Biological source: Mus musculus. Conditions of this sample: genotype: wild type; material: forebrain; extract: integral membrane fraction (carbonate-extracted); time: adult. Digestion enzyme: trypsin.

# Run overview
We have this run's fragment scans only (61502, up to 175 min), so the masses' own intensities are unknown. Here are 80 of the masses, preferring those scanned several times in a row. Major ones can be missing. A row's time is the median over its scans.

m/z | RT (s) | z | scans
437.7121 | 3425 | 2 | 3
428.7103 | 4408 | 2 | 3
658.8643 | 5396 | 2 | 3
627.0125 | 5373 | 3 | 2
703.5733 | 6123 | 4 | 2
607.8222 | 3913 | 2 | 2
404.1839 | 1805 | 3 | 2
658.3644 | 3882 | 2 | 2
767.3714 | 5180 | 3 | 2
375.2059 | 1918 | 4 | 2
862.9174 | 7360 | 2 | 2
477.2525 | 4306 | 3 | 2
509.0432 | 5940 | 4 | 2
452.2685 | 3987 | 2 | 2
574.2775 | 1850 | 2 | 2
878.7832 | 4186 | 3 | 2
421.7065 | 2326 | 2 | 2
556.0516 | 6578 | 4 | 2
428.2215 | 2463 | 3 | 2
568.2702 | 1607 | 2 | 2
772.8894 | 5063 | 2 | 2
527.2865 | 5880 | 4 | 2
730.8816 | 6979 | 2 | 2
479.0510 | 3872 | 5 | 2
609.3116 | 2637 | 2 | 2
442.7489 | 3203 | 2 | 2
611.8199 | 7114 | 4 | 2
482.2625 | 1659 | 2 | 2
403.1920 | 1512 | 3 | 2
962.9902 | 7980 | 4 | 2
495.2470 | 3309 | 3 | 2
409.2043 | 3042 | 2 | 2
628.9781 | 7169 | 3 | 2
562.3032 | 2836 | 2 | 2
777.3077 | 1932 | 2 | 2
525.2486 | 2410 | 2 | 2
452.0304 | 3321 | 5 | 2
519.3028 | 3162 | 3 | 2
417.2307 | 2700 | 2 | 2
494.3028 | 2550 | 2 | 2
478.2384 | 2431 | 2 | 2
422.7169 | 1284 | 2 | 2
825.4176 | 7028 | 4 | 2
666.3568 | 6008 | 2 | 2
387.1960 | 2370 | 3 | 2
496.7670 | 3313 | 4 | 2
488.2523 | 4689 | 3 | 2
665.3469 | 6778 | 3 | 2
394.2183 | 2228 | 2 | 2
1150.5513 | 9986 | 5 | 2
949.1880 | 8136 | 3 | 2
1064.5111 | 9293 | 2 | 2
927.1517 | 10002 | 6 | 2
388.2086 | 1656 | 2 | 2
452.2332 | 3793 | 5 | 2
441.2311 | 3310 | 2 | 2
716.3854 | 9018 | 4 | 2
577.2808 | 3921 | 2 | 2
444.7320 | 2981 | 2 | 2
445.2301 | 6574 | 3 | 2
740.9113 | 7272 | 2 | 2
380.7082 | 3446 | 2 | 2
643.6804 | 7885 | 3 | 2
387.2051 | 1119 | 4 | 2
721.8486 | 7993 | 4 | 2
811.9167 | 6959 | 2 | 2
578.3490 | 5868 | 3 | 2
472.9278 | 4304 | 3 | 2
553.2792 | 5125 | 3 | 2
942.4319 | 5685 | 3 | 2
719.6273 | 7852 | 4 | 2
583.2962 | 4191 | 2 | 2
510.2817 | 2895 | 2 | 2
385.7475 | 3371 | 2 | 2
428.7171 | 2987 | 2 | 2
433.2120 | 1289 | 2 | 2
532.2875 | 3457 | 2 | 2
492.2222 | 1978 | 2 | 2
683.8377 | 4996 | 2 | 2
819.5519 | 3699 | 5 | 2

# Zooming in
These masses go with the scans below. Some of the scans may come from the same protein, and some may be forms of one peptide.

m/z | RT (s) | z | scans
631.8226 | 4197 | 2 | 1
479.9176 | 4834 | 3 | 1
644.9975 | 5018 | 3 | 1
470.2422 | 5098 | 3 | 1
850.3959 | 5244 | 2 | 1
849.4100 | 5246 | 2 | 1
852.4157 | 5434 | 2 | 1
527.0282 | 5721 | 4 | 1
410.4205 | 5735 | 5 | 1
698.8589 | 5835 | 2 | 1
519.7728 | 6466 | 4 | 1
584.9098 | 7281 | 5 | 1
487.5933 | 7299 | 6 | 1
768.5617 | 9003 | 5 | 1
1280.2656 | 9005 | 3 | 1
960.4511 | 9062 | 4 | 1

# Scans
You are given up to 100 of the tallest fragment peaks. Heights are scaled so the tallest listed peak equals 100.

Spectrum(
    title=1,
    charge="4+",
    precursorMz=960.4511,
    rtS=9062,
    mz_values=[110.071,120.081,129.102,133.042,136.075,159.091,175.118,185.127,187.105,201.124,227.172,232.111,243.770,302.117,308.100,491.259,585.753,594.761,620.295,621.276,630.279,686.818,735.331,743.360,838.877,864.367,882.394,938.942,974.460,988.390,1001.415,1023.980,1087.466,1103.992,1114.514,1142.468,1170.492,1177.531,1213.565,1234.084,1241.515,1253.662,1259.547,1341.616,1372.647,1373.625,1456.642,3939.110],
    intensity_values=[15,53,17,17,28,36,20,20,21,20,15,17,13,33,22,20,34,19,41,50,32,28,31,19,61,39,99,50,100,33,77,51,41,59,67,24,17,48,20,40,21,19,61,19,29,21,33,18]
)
Plausible peptides: {"WIHC(+57.02)FEDVTAIIFC(+57.02)VALSGYDQVLHEDETTNR": "99%"}
Source protein: Guanine nucleotide-binding protein G(o) subunit alpha (Gnao1, P18872)
Peak identities: {"y17++": 974.460, "y15++": 882.394, "y8": 1001.415, "y9": 1114.514, "b10": 1259.547, "y14++": 838.877, "y19++": 1103.992, "imm. F": 120.081, "y18++": 1023.980, "b10-H2O++": 621.276, "y16++": 938.942, "y20++": 1177.531, "b8": 1087.466, "y5": 620.295, "y21++": 1234.084, "y7": 864.367, "imm. W": 159.091, "b9-H2O++": 585.753, "b7": 988.390, "y12": 1456.642, "b10++": 630.279, "y6": 735.331, "b11": 1372.647, "imm. Y": 136.075, "b11++": 686.818, "VT internal": 201.124, "y4": 491.259, "y1": 175.118, "AI internal": 185.127, "y10": 1213.565, "b9++": 594.761, "y11": 1341.616, "b12++": 743.360, "b9-H2O": 1170.492, "imm. C(cam)": 133.042, "imm. H": 110.071}

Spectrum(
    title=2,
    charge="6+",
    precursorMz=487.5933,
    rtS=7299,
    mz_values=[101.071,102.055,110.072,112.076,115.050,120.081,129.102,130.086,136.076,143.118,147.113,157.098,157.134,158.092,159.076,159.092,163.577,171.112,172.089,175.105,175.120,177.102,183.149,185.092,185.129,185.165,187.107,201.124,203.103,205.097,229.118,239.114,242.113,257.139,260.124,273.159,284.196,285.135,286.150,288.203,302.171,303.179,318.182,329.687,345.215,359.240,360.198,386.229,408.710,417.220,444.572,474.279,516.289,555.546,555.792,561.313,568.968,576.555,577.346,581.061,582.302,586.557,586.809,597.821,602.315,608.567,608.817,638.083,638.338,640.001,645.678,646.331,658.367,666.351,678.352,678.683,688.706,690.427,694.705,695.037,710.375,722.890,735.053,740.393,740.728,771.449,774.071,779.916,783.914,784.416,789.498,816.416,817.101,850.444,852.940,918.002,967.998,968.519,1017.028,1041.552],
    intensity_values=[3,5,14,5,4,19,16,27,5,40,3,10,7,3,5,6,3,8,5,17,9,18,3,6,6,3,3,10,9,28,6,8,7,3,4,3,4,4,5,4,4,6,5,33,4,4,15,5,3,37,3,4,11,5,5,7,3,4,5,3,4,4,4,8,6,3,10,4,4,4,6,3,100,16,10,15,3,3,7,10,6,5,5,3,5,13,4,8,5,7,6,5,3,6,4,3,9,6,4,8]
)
Plausible peptides: {"TTGIVETHFTFKNLHFRLFDVGGQR": "99%"}
Source protein: Guanine nucleotide-binding protein G(o) subunit alpha (Gnao1, P18872)
Peak identities: {"y4": 417.220, "imm. F": 120.081, "a2": 175.105, "y11++": 666.351, "y3": 360.198, "imm. H": 110.072, "y5": 516.289, "y17+++ M+1": 695.037, "b2": 203.103, "y1": 175.120, "y13++": 779.916, "y17++": 1041.552, "y10++": 597.821, "y17+++": 694.705, "b3-H2O": 242.113, "y2": 303.179, "y16+++": 645.678, "b2-H2O": 185.092, "y2-NH3": 286.150, "y12++": 722.890, "imm. E": 102.055, "y3-NH3++": 172.089, "y18+++ M+1": 740.728, "y19+++": 774.071, "b3": 260.124, "y11+++": 444.572, "imm. Q": 101.071, "y1-NH3": 158.092, "y20+++": 817.101, "y18+++": 740.393}

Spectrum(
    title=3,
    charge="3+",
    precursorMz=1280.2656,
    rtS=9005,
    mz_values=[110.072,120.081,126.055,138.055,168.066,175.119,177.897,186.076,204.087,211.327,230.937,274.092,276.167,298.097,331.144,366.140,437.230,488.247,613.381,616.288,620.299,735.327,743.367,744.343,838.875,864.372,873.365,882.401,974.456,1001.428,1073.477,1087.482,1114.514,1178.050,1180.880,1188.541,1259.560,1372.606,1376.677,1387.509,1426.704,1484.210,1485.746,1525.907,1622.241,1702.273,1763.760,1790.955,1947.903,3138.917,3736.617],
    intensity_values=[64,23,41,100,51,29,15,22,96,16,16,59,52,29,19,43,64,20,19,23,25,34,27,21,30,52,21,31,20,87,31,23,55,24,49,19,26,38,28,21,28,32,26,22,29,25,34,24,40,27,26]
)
The same neutral mass as scan 1, at another charge. The peaks in common include that scan's y5, y6, y7, y8, y9, y14++, y15++ and y17++.
Plausible peptides: {"WIHC(+57.02)FEDVTAIIFC(+57.02)VALSGYDQVLHEDETTNR": "90%"}
Source protein: Guanine nucleotide-binding protein G(o) subunit alpha (Gnao1, P18872)
Peak identities: {"y8": 1001.428, "imm. H": 110.072, "b3": 437.230, "y9": 1114.514, "y7": 864.372, "y17": 1947.903, "y6": 735.327, "y15": 1763.760, "y15++": 882.401, "y14++": 838.875, "y1": 175.119, "HC(+57.02) internal": 298.097, "y24++": 1376.677, "b12++": 743.367, "b12": 1485.746, "b10": 1259.560, "y5": 620.299, "imm. F": 120.081, "b8": 1087.482, "b5": 744.343, "b6": 873.365, "y17++": 974.456, "C(+57.02)VA internal": 331.144}

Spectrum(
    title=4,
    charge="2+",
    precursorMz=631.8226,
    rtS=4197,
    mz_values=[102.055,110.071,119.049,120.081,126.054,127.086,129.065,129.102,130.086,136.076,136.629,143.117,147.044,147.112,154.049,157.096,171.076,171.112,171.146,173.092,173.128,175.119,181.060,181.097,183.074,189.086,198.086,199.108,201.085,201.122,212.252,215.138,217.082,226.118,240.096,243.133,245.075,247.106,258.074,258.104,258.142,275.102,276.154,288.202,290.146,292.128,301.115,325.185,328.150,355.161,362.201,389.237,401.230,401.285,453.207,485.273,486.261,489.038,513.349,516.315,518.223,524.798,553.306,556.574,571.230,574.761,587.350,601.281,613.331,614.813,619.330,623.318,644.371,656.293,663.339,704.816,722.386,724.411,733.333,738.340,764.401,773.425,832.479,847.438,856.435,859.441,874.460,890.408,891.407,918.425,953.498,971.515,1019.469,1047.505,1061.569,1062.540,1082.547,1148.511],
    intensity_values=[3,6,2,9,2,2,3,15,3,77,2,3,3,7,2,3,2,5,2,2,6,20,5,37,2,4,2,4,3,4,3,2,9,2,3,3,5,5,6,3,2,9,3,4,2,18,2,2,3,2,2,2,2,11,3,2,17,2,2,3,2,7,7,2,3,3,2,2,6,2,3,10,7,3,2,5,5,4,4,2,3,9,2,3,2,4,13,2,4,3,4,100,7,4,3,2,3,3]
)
Plausible peptides: {"YQPTEQDILR": "99%"}
Source protein: Guanine nucleotide-binding protein G(o) subunit alpha (Gnao1, P18872)
Peak identities: {"y8": 971.515, "imm. Y": 136.076, "PT-H2O internal": 181.097, "y1": 175.119, "b2": 292.128, "y8++": 486.261, "y7": 874.460, "y3": 401.285, "b2-NH3": 275.102, "y5": 644.371, "PT-CO internal": 171.112, "PT internal": 199.108, "y8-H2O": 953.498, "y2": 288.202, "y4": 516.315, "y9-NH3": 1082.547, "PTE internal": 328.150, "imm. E": 102.055, "QP internal": 226.118}

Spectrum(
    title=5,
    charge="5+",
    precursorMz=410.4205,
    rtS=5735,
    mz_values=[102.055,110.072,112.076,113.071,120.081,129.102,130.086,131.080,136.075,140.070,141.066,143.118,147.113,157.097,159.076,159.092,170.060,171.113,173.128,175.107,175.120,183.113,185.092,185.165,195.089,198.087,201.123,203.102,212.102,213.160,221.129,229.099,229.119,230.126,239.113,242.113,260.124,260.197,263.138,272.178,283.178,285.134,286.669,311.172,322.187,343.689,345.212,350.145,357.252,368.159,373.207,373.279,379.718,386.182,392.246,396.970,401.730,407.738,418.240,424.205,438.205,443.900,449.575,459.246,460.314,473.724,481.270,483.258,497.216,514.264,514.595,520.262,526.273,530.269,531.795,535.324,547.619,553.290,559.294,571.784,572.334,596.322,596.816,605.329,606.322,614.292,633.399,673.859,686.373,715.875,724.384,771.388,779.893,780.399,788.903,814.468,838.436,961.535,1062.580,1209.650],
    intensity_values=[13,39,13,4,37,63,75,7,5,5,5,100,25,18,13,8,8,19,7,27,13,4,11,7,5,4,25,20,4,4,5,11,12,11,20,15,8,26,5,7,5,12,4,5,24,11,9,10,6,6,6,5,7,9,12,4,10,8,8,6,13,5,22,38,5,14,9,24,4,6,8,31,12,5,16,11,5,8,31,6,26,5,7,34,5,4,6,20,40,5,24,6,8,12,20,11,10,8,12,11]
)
Compared with scan 2, the neutral mass is about 872.45 Da lighter. Recurring here: scan 2's b2, b3 and y1. Moved by the same mass, divided by the ion's charge: scan 2's y11++ to 230.126 (y3++ here), y12++ to 286.669 (y4++ here), y13++ to 343.689 (y5++ here), y17++ to 605.329 (y9++ here), y18+++ to 449.575 (y10+++ here).
Plausible peptides: {"TTGIVETHFTFKNLHFR": "99%"}
Source protein: Guanine nucleotide-binding protein G(o) subunit alpha (Gnao1, P18872)
Peak identities: {"GI-CO internal": 143.118, "y5": 686.373, "imm. H": 110.072, "y3": 459.246, "imm. F": 120.081, "y9++": 605.329, "y13+++": 559.294, "a2": 175.107, "y4": 572.334, "VE-CO internal": 201.123, "y11+++": 483.258, "y2": 322.187, "y11++": 724.384, "y10+++": 449.575, "y12++": 788.903, "TH internal": 239.113, "y10++": 673.859, "b2": 203.102, "GI internal": 171.113, "y8++": 531.795, "b3-H2O": 242.113, "imm. E": 102.055, "y1": 175.120, "TG internal": 159.076, "VE internal": 229.119, "y8": 1062.580, "y12+++": 526.273, "HF internal": 285.134, "y12-H2O++ M+1": 780.399, "y9": 1209.650, "b2-H2O": 185.092, "y3++": 230.126, "y6": 814.468, "y5++": 343.689, "y13++": 838.436, "ETH-H2O internal": 350.145, "y7++": 481.270, "a4": 345.212, "THF internal": 386.182, "y12-H2O++": 779.893, "y6++": 407.738, "y7": 961.535, "b3": 260.124, "TG-CO internal": 131.080, "IV-CO internal": 185.165, "y9-NH3++": 596.816, "ETH internal": 368.159, "b4": 373.207, "y9-H2O++": 596.322, "y11-NH3++": 715.875, "TG-H2O internal": 141.066, "y4++": 286.669, "IV internal": 213.160}

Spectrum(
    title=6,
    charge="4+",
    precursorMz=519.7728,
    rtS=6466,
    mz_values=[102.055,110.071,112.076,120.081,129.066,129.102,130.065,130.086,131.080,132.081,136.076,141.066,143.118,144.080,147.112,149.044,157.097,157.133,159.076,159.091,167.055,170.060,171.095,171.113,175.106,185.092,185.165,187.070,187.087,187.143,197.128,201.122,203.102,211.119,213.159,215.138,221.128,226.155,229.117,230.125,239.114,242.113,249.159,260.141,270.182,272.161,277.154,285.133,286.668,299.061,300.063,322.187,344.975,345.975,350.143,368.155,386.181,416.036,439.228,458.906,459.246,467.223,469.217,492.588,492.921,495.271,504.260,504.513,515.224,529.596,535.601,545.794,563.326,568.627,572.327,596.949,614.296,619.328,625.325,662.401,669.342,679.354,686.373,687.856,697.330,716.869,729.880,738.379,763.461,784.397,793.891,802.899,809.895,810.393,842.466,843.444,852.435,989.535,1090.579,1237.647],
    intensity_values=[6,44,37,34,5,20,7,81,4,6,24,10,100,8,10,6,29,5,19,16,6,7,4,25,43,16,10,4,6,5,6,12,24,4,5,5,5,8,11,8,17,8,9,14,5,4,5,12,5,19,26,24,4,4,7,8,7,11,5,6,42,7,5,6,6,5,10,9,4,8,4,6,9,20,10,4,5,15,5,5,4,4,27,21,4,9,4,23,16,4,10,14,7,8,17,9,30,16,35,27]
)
Relative to scan 5, the neutral mass is about 28.00 Da heavier. The peaks in common include that scan's b2, y2, y3, y3++, y4, y4++ and y5. Shifted by that mass, divided by the ion's charge: scan 5's y6 to 842.466, y7 to 989.535, y7++ to 495.271, y8 to 1090.579, y8++ to 545.794.
Plausible peptides: {"TTGIVETHFTFK(+27.99)NLHFR": "90%"}
Source protein: Guanine nucleotide-binding protein G(o) subunit alpha (Gnao1, P18872)
Peak identities: {"GI-CO internal": 143.118, "imm. H": 110.071, "a2": 175.106, "y3": 459.246, "y8": 1090.579, "imm. F": 120.081, "y13++": 852.435, "y5": 686.373, "y9": 1237.647, "GI internal": 171.113, "b2": 203.102, "y2": 322.187, "y11++": 738.379, "y10++": 687.856, "y13+++": 568.627, "TG internal": 159.076, "y6": 842.466, "TH internal": 239.114, "y7": 989.535, "b2-H2O": 185.092, "y9++": 619.328, "y12++": 802.899, "VE-CO internal": 201.122, "HF internal": 285.133, "VE internal": 229.117, "y12-H2O++": 793.891, "y4": 572.327, "IV-CO internal": 185.165, "TG-H2O internal": 141.066, "b3-H2O": 242.113, "ETH internal": 368.155, "y3++": 230.125, "ETH-H2O internal": 350.143, "THF internal": 386.181, "VETH internal": 467.223, "y11+++ M+1": 492.921, "imm. E": 102.055, "y11+++": 492.588, "y8++": 545.794, "y10+++": 458.906, "y15+++": 625.325, "GIV internal": 270.182, "y7++": 495.271, "IV internal": 213.159, "y4++": 286.668, "y12+++": 535.601, "y5-NH3": 669.342, "TG-CO internal": 131.080, "TGI internal": 272.161, "TH-CO internal": 211.119, "ETHF internal": 515.224}

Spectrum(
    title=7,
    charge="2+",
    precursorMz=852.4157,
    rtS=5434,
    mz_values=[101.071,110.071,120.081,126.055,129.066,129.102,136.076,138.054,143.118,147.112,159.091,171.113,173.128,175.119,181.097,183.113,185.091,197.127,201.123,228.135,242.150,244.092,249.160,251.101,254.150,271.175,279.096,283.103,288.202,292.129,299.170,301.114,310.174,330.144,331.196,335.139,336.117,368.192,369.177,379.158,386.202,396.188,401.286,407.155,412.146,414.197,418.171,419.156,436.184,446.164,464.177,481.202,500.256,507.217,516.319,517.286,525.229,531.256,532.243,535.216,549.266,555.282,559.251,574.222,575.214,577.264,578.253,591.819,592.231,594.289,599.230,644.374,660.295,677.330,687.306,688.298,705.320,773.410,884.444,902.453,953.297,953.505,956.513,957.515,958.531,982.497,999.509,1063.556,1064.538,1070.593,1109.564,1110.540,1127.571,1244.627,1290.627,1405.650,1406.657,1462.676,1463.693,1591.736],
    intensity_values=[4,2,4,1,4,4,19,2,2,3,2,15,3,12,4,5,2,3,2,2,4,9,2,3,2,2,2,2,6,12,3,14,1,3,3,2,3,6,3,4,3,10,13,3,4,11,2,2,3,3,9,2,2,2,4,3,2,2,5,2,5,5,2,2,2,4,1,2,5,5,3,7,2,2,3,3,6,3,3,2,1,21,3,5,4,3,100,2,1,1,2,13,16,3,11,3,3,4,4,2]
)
Against scan 4, the neutral mass is about 441.19 Da heavier. Recurring here: that scan's y1, y2, y3, y4 and y5.
Plausible peptides: {"IGAGDYQPT(+27.99)EQDILR": "90%"}
Source protein: Guanine nucleotide-binding protein G(o) subunit alpha (Gnao1, P18872)
Peak identities: {"y8": 999.509, "imm. Y": 136.076, "y9": 1127.571, "b2": 171.113, "GAGD internal": 301.114, "y3": 401.286, "y9-NH3": 1110.540, "YQ internal": 292.129, "y1": 175.119, "y10": 1290.627, "b5": 414.197, "b5-H2O": 396.188, "GDYQ internal": 464.177, "QD internal": 244.092, "y5": 644.374, "b7": 705.320, "y2": 288.202, "a6": 549.266, "y9-H2O++": 555.282, "b3": 242.150, "imm. Q": 101.071, "y4": 516.319, "y12": 1462.676, "b6": 577.264, "GA internal": 129.066, "y7-H2O": 884.444, "y6": 773.410, "y11 M+1": 1406.657, "DY-CO internal": 251.101, "y11": 1405.650, "a5": 386.202, "GDY internal": 336.117, "DYQ internal": 407.155, "b4": 299.170, "b7-H2O": 687.306, "PT(+27.99)EQD internal": 599.230, "b7-NH3": 688.298, "y8++": 500.256, "a2": 143.118, "y7": 902.453, "b6-H2O": 559.251, "DY internal": 279.096, "y9-H2O": 1109.564, "y2-NH3": 271.175}

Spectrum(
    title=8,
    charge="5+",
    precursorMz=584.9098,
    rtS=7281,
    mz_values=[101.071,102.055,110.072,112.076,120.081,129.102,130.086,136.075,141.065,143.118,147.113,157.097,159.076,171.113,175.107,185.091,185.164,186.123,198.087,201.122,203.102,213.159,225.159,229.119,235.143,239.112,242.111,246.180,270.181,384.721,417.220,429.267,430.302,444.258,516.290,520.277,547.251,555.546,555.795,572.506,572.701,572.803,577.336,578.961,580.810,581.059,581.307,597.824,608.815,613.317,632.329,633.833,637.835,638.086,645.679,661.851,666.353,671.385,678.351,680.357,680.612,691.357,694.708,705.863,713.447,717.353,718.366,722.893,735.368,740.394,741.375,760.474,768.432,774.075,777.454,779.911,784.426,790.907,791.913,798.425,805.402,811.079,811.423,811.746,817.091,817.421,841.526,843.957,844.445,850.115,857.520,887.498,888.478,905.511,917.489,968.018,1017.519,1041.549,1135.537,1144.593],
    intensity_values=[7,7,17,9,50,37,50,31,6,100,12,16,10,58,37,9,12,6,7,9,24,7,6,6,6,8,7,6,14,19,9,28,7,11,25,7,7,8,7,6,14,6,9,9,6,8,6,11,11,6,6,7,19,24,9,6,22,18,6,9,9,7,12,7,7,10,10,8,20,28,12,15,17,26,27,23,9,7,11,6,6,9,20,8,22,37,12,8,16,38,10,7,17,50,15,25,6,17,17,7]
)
The same neutral mass as scan 2, in a different charge state and at about the same time. Shared peaks include scan 2's y12++, y13++, y16+++, y17++, y17+++, y18+++, y19+++ and y20+++.
Plausible peptides: {"TTGIVETHFTFKNLHFRLFDVGGQR": "99%"}
Source protein: Guanine nucleotide-binding protein G(o) subunit alpha (Gnao1, P18872)
Peak identities: {"imm. F": 120.081, "y21+++": 850.115, "a2": 175.107, "y20+++ M+1": 817.421, "y18+++": 740.394, "y19+++": 774.075, "y5": 516.290, "y16++": 968.018, "b2": 203.102, "y13++": 779.911, "y11++": 666.353, "y20+++": 817.091, "y17++": 1041.549, "imm. H": 110.072, "y15++": 917.489, "GIV internal": 270.181, "y17+++": 694.708, "y10++": 597.824, "b11-H2O++": 608.815, "y4": 417.220, "y16+++": 645.679, "b2-H2O": 185.091, "y12++": 722.893, "y14++": 843.957, "imm. E": 102.055, "y13+++": 520.277, "imm. Q": 101.071, "b3-H2O": 242.111, "p-H2O^5": 581.307, "y6-H2O": 613.317}

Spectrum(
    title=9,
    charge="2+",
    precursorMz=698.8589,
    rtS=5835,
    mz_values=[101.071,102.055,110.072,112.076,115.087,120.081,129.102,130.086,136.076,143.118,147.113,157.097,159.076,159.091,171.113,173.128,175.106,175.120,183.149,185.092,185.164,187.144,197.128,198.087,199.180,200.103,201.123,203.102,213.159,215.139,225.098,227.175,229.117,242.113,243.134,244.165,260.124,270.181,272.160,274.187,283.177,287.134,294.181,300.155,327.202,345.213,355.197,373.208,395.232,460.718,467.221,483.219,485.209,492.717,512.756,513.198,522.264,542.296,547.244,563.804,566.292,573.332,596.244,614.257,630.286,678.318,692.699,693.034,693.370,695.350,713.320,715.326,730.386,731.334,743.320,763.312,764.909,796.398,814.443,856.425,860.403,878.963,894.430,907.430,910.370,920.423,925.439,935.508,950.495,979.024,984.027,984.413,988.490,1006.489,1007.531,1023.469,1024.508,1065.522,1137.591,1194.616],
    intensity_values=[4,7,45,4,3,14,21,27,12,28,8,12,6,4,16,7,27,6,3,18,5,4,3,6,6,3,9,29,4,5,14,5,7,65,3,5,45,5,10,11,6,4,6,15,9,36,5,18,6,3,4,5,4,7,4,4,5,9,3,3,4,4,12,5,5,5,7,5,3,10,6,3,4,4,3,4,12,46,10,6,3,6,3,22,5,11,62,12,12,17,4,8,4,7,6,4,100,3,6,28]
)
Compared with scan 5, the neutral mass is about 651.36 Da lighter. Shared peaks include that scan's b2, b3 and b4. Moved by the same mass, divided by the ion's charge: scan 5's y13++ to 512.756 (y8++ here).
Plausible peptides: {"TTGIVETH(+15.99)FTFK": "90%"}
Source protein: Guanine nucleotide-binding protein G(o) subunit alpha (Gnao1, P18872) (or a close relative)
Peak identities: {"y8": 1024.508, "b3-H2O": 242.113, "y7": 925.439, "y6": 796.398, "imm. H": 110.072, "b3": 260.124, "a4": 345.213, "b2": 203.102, "y10": 1194.616, "GI-CO internal": 143.118, "y1-NH3": 130.086, "a2": 175.106, "y7-H2O": 907.430, "y1-H2O": 129.102, "b2-H2O": 185.092, "b4": 373.208, "GI internal": 171.113, "imm. F": 120.081, "y5": 695.350, "TGI internal": 272.160, "VE-CO internal": 201.123, "y4": 542.296, "y1": 147.113, "imm. E": 102.055, "y8-H2O": 1006.489, "VE internal": 229.117, "TG internal": 159.076, "y9": 1137.591, "y3": 395.232, "y2": 294.181, "y5-NH3": 678.318, "b4-H2O": 355.197, "GIV internal": 270.181, "IV-CO internal": 185.164, "VETH(+15.99) internal": 483.219, "y8++": 512.756, "IV internal": 213.159}

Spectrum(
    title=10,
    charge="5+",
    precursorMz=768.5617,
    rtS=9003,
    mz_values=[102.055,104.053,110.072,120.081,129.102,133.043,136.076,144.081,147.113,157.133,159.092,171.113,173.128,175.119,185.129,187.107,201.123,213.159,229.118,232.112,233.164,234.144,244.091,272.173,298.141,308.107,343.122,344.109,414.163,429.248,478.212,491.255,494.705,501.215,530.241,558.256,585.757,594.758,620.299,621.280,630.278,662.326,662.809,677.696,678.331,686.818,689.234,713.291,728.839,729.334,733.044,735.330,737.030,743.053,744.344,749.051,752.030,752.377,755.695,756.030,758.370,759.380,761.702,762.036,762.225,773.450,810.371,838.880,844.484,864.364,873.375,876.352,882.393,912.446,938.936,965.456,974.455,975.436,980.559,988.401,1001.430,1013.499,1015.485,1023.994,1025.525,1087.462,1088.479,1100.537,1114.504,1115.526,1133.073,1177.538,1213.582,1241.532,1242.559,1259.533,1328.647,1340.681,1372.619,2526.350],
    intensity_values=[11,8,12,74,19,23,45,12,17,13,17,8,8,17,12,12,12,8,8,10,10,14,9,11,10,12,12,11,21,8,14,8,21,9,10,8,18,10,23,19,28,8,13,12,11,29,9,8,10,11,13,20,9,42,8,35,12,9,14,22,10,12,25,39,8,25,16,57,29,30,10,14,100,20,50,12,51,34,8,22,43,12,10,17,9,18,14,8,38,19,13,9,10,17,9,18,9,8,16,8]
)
Same neutral mass as scan 3, at another charge and at about the same time. Shared peaks include scan 3's y5, y6, y7, y8, y9, y14++, y15++ and y17++.
Plausible peptides: {"WIHC(+57.02)FEDVTAIIFC(+57.02)VALSGYDQVLHEDETTNR": "99%"}
Source protein: Guanine nucleotide-binding protein G(o) subunit alpha (Gnao1, P18872)
Peak identities: {"y15++": 882.393, "imm. F": 120.081, "y14++": 838.880, "y17++": 974.455, "y16++": 938.936, "imm. Y": 136.076, "y8": 1001.430, "y9": 1114.504, "y7": 864.364, "b11++": 686.818, "b10++": 630.278, "imm. C(cam)": 133.043, "y5": 620.299, "b7": 988.401, "b7++": 494.705, "y6": 735.330, "b10-H2O++": 621.280, "b9-H2O++": 585.757, "b8": 1087.462, "b10": 1259.533, "imm. W": 159.092, "b10-H2O": 1241.532, "y18++": 1023.994, "y1": 175.119, "b11": 1372.619, "y13++": 810.371, "FC(+57.02)VA internal": 478.212, "y11-NH3++": 662.809, "AI-CO internal": 157.133, "AI internal": 185.129, "imm. H": 110.072, "VT internal": 201.123, "y17-H2O++": 965.456, "C(+57.02)F internal": 308.107, "y12++ M+1": 729.334, "imm. E": 102.055, "a2": 272.173, "y12++": 728.839, "b6": 873.375, "b9++": 594.758, "y18-NH3++": 1015.485, "y10": 1213.582, "DQ internal": 244.091, "y20++": 1177.538, "y8++": 501.215, "VL internal": 213.159, "y4": 491.255, "VT-CO internal": 173.128, "VA internal": 171.113, "y11-H2O++": 662.326}

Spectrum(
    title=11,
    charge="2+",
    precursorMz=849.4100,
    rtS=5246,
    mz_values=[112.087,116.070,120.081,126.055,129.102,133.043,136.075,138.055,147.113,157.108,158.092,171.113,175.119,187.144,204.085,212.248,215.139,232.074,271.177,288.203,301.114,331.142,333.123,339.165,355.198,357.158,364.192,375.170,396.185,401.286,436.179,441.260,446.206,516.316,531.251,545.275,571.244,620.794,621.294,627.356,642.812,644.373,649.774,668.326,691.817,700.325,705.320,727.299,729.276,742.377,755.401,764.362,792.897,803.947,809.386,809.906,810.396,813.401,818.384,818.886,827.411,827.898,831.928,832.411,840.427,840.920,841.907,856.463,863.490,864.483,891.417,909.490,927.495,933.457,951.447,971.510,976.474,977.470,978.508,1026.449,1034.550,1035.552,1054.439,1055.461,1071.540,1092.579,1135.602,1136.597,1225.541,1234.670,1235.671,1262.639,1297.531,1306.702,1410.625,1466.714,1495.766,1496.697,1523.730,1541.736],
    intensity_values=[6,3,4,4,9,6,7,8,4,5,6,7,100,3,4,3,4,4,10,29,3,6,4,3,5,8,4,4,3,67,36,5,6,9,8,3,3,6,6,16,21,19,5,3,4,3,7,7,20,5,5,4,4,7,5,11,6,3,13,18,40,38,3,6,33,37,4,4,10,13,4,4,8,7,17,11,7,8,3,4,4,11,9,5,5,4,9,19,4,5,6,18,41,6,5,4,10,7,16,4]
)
Compared with scan 7, this peptide measures about 6.01 Da lighter. The peaks in common include that scan's b2, y1, y2, y3, y4 and y5.
Plausible peptides: {"IGAGDYQPTEQDILR, carrying a sodium ion in place of a proton (+21.982 Da) at an undetermined site": "90%"}
Source protein: Guanine nucleotide-binding protein G(o) subunit alpha (Gnao1, P18872)
Peak identities: {"y1": 175.119, "y3": 401.286, "b12": 1297.531, "b5": 436.179, "y2": 288.203, "y5": 644.373, "y10": 1262.639, "y8": 971.510, "y2-NH3": 271.177, "b10": 1054.439, "y4": 516.316, "b2": 171.113, "imm. Y": 136.075, "b7": 727.299, "y1-NH3": 158.092, "imm. R-NH3": 112.087, "b13": 1410.625, "y1-H2O": 157.108, "y6-H2O": 755.401, "a10": 1026.449, "y13++": 764.362, "y11-NH3++": 691.817, "y7-H2O": 856.463, "y11++": 700.325}

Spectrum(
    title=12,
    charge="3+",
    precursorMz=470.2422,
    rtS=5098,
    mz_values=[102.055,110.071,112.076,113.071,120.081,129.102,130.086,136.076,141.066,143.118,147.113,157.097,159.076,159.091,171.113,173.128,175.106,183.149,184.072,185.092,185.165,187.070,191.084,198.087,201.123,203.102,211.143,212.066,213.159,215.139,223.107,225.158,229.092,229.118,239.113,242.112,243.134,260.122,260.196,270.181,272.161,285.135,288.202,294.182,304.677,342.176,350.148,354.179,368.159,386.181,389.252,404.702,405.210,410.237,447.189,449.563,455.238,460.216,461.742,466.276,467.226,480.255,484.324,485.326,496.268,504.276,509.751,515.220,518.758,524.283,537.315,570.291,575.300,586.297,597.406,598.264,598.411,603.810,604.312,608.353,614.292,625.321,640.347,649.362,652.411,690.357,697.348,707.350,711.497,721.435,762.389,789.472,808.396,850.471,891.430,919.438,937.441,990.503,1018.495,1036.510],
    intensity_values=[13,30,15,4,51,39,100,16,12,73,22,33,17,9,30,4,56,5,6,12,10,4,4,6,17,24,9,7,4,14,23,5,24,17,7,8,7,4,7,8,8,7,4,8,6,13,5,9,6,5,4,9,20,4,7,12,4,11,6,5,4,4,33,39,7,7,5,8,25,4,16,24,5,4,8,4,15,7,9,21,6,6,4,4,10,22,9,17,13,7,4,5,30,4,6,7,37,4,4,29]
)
Compared with scan 6, the neutral mass is about 667.36 Da lighter. Shared peaks include scan 6's b2. Shifted by that mass, divided by the ion's charge: that scan's y9 to 570.291 (y4 here), y10++ to 354.179 (y5++ here), y11++ to 404.702 (y6++ here), y13++ to 518.758 (y8++ here).
Plausible peptides: {"TTGIVETHFT(+27.99)FK": "90%"}
Source protein: Guanine nucleotide-binding protein G(o) subunit alpha (Gnao1, P18872) (or a close relative)
Peak identities: {"y1-NH3": 130.086, "GI-CO internal": 143.118, "a2": 175.106, "imm. F": 120.081, "y1-H2O": 129.102, "y7": 937.441, "GI internal": 171.113, "y6": 808.396, "imm. H": 110.071, "y8": 1036.510, "y8++": 518.758, "b2": 203.102, "y4": 570.291, "y1": 147.113, "y3-H2O": 405.210, "y5": 707.350, "TG internal": 159.076, "VE internal": 229.118, "VE-CO internal": 201.123, "imm. E": 102.055, "b2-H2O": 185.092, "TG-H2O internal": 141.066, "y7-H2O++": 460.216, "IV-CO internal": 185.165, "y5++": 354.179, "y6++": 404.702, "y10++ M+1": 604.312, "b3-H2O": 242.112, "y2": 294.182, "TGI internal": 272.161, "ETHF internal": 515.220, "GIV internal": 270.181, "y7-H2O": 919.438, "y10++": 603.810, "HF internal": 285.135, "TH internal": 239.113, "THF internal": 386.181, "y8-H2O++": 509.751, "y9++": 575.300, "IV internal": 213.159, "y8-H2O": 1018.495, "VETH internal": 467.226, "b3": 260.122}

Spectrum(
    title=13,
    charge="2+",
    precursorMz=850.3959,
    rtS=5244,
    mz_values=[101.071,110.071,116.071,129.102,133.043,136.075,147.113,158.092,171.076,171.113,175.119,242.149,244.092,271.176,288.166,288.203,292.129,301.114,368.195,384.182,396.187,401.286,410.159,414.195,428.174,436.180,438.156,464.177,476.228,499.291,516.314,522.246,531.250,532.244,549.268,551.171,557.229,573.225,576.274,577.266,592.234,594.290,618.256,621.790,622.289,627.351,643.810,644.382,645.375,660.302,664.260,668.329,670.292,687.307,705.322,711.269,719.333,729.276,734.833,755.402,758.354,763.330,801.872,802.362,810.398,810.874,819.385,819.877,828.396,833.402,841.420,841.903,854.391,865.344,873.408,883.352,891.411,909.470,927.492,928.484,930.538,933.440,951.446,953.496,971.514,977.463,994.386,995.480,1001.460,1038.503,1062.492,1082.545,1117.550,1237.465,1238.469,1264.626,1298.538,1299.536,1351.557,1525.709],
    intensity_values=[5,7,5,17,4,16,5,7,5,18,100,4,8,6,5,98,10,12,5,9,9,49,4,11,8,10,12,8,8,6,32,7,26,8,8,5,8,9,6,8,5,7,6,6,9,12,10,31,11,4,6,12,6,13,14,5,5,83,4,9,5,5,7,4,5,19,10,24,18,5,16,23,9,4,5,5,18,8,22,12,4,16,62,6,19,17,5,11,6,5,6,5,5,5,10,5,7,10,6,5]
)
Relative to scan 11, the neutral mass is about 1.97 Da heavier. The peaks in common include scan 11's b2, y1, y2, y3, y4 and y5.
Plausible peptides: {"IGAGDYQPTEQDILR with an aluminium ion in place of three protons (+23.958 Da); the site is not settled": "90%"}
Source protein: Guanine nucleotide-binding protein G(o) subunit alpha (Gnao1, P18872)
Peak identities: {"y1": 175.119, "y2": 288.203, "y3": 401.286, "y4": 516.314, "y5": 644.382, "b2": 171.113, "y8-H2O": 977.463, "imm. Y": 136.075, "b7": 705.322, "b7-H2O": 687.307, "y5-NH3": 627.351, "GAGD internal": 301.114, "b5": 414.195, "y8": 995.480, "y10++": 643.810, "b5-H2O": 396.187, "b6": 577.266, "GDYQ internal": 464.177, "AGD internal": 244.092, "a6": 549.268, "y1-NH3": 158.092, "y2-NH3": 271.176, "y4-NH3": 499.291, "imm. Q": 101.071, "b3": 242.149, "b8": 802.362}

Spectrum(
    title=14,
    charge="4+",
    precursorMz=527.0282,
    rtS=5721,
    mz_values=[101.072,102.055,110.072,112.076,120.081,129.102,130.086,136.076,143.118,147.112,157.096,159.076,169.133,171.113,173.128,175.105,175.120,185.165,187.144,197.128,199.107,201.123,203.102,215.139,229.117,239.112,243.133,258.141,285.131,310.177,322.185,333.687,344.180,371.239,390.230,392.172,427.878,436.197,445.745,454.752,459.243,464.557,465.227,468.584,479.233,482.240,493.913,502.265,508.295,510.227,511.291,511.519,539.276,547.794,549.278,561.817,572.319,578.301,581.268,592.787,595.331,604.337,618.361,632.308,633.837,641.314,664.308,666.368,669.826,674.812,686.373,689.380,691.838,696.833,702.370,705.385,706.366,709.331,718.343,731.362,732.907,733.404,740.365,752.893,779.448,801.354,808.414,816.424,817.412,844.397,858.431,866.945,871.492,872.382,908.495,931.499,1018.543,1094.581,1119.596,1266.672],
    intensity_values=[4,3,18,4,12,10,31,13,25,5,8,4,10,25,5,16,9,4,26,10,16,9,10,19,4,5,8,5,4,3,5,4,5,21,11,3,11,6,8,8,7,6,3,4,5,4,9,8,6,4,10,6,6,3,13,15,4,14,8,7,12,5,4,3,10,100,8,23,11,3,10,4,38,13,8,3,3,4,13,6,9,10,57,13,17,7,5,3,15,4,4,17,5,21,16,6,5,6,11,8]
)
Against scan 5, this peptide measures about 57.02 Da heavier. Recurring here: that scan's b2, y1, y2, y3 and y5. Moved by the same mass, divided by the ion's charge: that scan's y6 to 871.492, y7 to 1018.543, y8 to 1119.596, y9 to 1266.672, y9++ to 633.837.
Plausible peptides: {"TTGIVETHFTFK(+57.02)NLHFR": "90%"}
Source protein: Guanine nucleotide-binding protein G(o) subunit alpha (Gnao1, P18872)
Peak identities: {"imm. H": 110.072, "y13++": 866.945, "a2": 175.105, "y12++": 817.412, "y13+++": 578.301, "y11++": 752.893, "imm. F": 120.081, "y8": 1119.596, "y9++": 633.837, "b2": 203.102, "y5": 686.373, "y1": 175.120, "b7": 702.370, "y9": 1266.672, "y11+++": 502.265, "y3": 459.243, "y12-H2O++": 808.414, "y6": 871.492, "y2": 322.185, "y7": 1018.543, "y4": 572.319, "y13-NH3++": 858.431, "y10+++": 468.584, "imm. E": 102.055}

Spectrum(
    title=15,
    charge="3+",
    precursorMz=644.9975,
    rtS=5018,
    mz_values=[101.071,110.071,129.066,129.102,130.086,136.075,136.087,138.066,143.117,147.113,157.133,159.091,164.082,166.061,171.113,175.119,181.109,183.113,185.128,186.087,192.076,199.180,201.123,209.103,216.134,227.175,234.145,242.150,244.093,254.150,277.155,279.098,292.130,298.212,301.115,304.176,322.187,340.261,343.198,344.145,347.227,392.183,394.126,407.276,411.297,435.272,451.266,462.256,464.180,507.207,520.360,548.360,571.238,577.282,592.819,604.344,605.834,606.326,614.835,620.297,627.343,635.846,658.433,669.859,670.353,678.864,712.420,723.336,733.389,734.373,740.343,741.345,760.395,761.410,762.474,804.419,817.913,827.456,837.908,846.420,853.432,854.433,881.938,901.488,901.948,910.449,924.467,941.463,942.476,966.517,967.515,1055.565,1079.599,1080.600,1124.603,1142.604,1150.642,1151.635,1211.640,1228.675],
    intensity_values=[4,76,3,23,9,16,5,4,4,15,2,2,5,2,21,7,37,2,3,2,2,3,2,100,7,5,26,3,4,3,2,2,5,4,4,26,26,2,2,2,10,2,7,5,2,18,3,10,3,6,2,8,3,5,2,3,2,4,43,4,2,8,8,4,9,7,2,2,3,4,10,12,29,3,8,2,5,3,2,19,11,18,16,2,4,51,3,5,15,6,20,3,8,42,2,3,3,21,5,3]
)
Against scan 7, this peptide measures about 229.15 Da heavier. Recurring here: scan 7's b2, b3 and y1. Shifted by that mass, divided by the ion's charge: scan 7's y8++ to 614.835 (y10++ here).
Plausible peptides: {"IGAGDYQPTEQDILRTR": "99%"}
Source protein: Guanine nucleotide-binding protein G(o) subunit alpha (Gnao1, P18872)
Peak identities: {"y16++": 910.449, "y10++": 614.835, "y12++": 760.395, "b2": 171.113, "y14++": 846.420, "y15++": 881.938, "imm. Y": 136.075, "y11-NH3++": 670.353, "y5": 658.433, "y1": 175.119, "y11++": 678.864, "y10-NH3": 1211.640, "y13++": 817.913, "GAGD internal": 301.115, "y11-H2O++": 669.859, "y10-NH3++": 606.326, "imm. Q": 101.071, "AGD internal": 244.093, "a2": 143.117, "b3": 242.150, "y7++": 451.266, "GDYQ internal": 464.180, "PTEQD internal": 571.238, "y10-H2O++": 605.834, "y14-NH3++": 837.908, "GAG internal": 186.087}
Another precursor seems to contribute: HALIIYDDLSK [z=2] - y1 147.113, b2 209.103, y2 234.145, b3 322.187, y3 347.227, b4 435.272, y4 462.256, y5 577.282, y6 740.343, y7 853.432, y8 966.517, y9 1079.599

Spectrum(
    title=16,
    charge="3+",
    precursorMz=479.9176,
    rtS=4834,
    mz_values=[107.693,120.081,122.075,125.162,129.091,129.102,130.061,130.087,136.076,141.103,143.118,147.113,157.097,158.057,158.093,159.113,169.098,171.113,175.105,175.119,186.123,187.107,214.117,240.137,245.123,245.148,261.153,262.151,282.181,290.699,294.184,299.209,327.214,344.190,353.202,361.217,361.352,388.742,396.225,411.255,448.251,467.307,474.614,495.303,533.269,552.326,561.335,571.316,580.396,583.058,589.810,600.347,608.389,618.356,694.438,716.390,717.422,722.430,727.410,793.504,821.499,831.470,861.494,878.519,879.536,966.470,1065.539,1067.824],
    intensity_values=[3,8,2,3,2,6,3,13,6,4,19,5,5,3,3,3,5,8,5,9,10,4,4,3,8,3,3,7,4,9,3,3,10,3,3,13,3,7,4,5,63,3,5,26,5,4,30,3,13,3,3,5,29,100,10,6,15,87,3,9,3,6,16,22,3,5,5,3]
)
Plausible peptides: {"TTGIVETH(+57.02)FTFK": "30%", "TTGIVE(+57.02)THFTFK": "10%"}
The doubt is over which residue is modified.
Source protein: Guanine nucleotide-binding protein G(o) subunit alpha (Gnao1, P18872) (or a close relative), if the peptide is right
Peak identities for the leading candidate: {"y1-NH3": 130.087, "imm. F": 120.081, "y1-H2O": 129.102, "y8": 1065.539, "y1": 147.113, "a2": 175.105, "y8++": 533.269, "y7": 966.470, "y2": 294.184, "y9++": 589.810}

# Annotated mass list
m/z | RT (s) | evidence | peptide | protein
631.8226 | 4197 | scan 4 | YQPTEQDILR | Gnao1
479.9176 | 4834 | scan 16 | TTGIVETH(+57.02)FTFK (only a guess) | Gnao1 (or a close relative), if the peptide is right
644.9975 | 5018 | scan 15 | IGAGDYQPTEQDILRTR | Gnao1
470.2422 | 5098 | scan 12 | TTGIVETHFT(+27.99)FK | Gnao1 (or a close relative)
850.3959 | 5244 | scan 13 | IGAGDYQPTEQDILR and an aluminium ion in place of three protons (+23.958 Da), position not fixed by the fragments | Gnao1
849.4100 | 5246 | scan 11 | IGAGDYQPTEQDILR with a sodium ion in place of a proton (+21.982 Da) (unlocalised) | Gnao1
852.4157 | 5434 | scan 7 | IGAGDYQPT(+27.99)EQDILR | Gnao1
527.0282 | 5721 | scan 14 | TTGIVETHFTFK(+57.02)NLHFR | Gnao1
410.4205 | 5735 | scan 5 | TTGIVETHFTFKNLHFR | Gnao1
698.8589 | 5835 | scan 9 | TTGIVETH(+15.99)FTFK | Gnao1 (or a close relative)
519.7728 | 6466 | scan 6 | TTGIVETHFTFK(+27.99)NLHFR | Gnao1
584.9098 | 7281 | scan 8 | TTGIVETHFTFKNLHFRLFDVGGQR | Gnao1
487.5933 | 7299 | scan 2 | TTGIVETHFTFKNLHFRLFDVGGQR | Gnao1
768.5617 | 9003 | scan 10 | WIHC(+57.02)FEDVTAIIFC(+57.02)VALSGYDQVLHEDETTNR | Gnao1
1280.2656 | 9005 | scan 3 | WIHC(+57.02)FEDVTAIIFC(+57.02)VALSGYDQVLHEDETTNR | Gnao1
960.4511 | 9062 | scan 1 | WIHC(+57.02)FEDVTAIIFC(+57.02)VALSGYDQVLHEDETTNR | Gnao1

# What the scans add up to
- Scans 1, 2, 3, 4, 5, 6, 7, 8, 9, 10, 11, 12, 13, 14 and 15: 7 peptides of Guanine nucleotide-binding protein G(o) subunit alpha (Gnao1, P18872). These scans cover residues 163-179, 182-206 and 212-243 of its 354 residues. 1 of the peptides could also come from a close relative. Scan 16 may belong here too.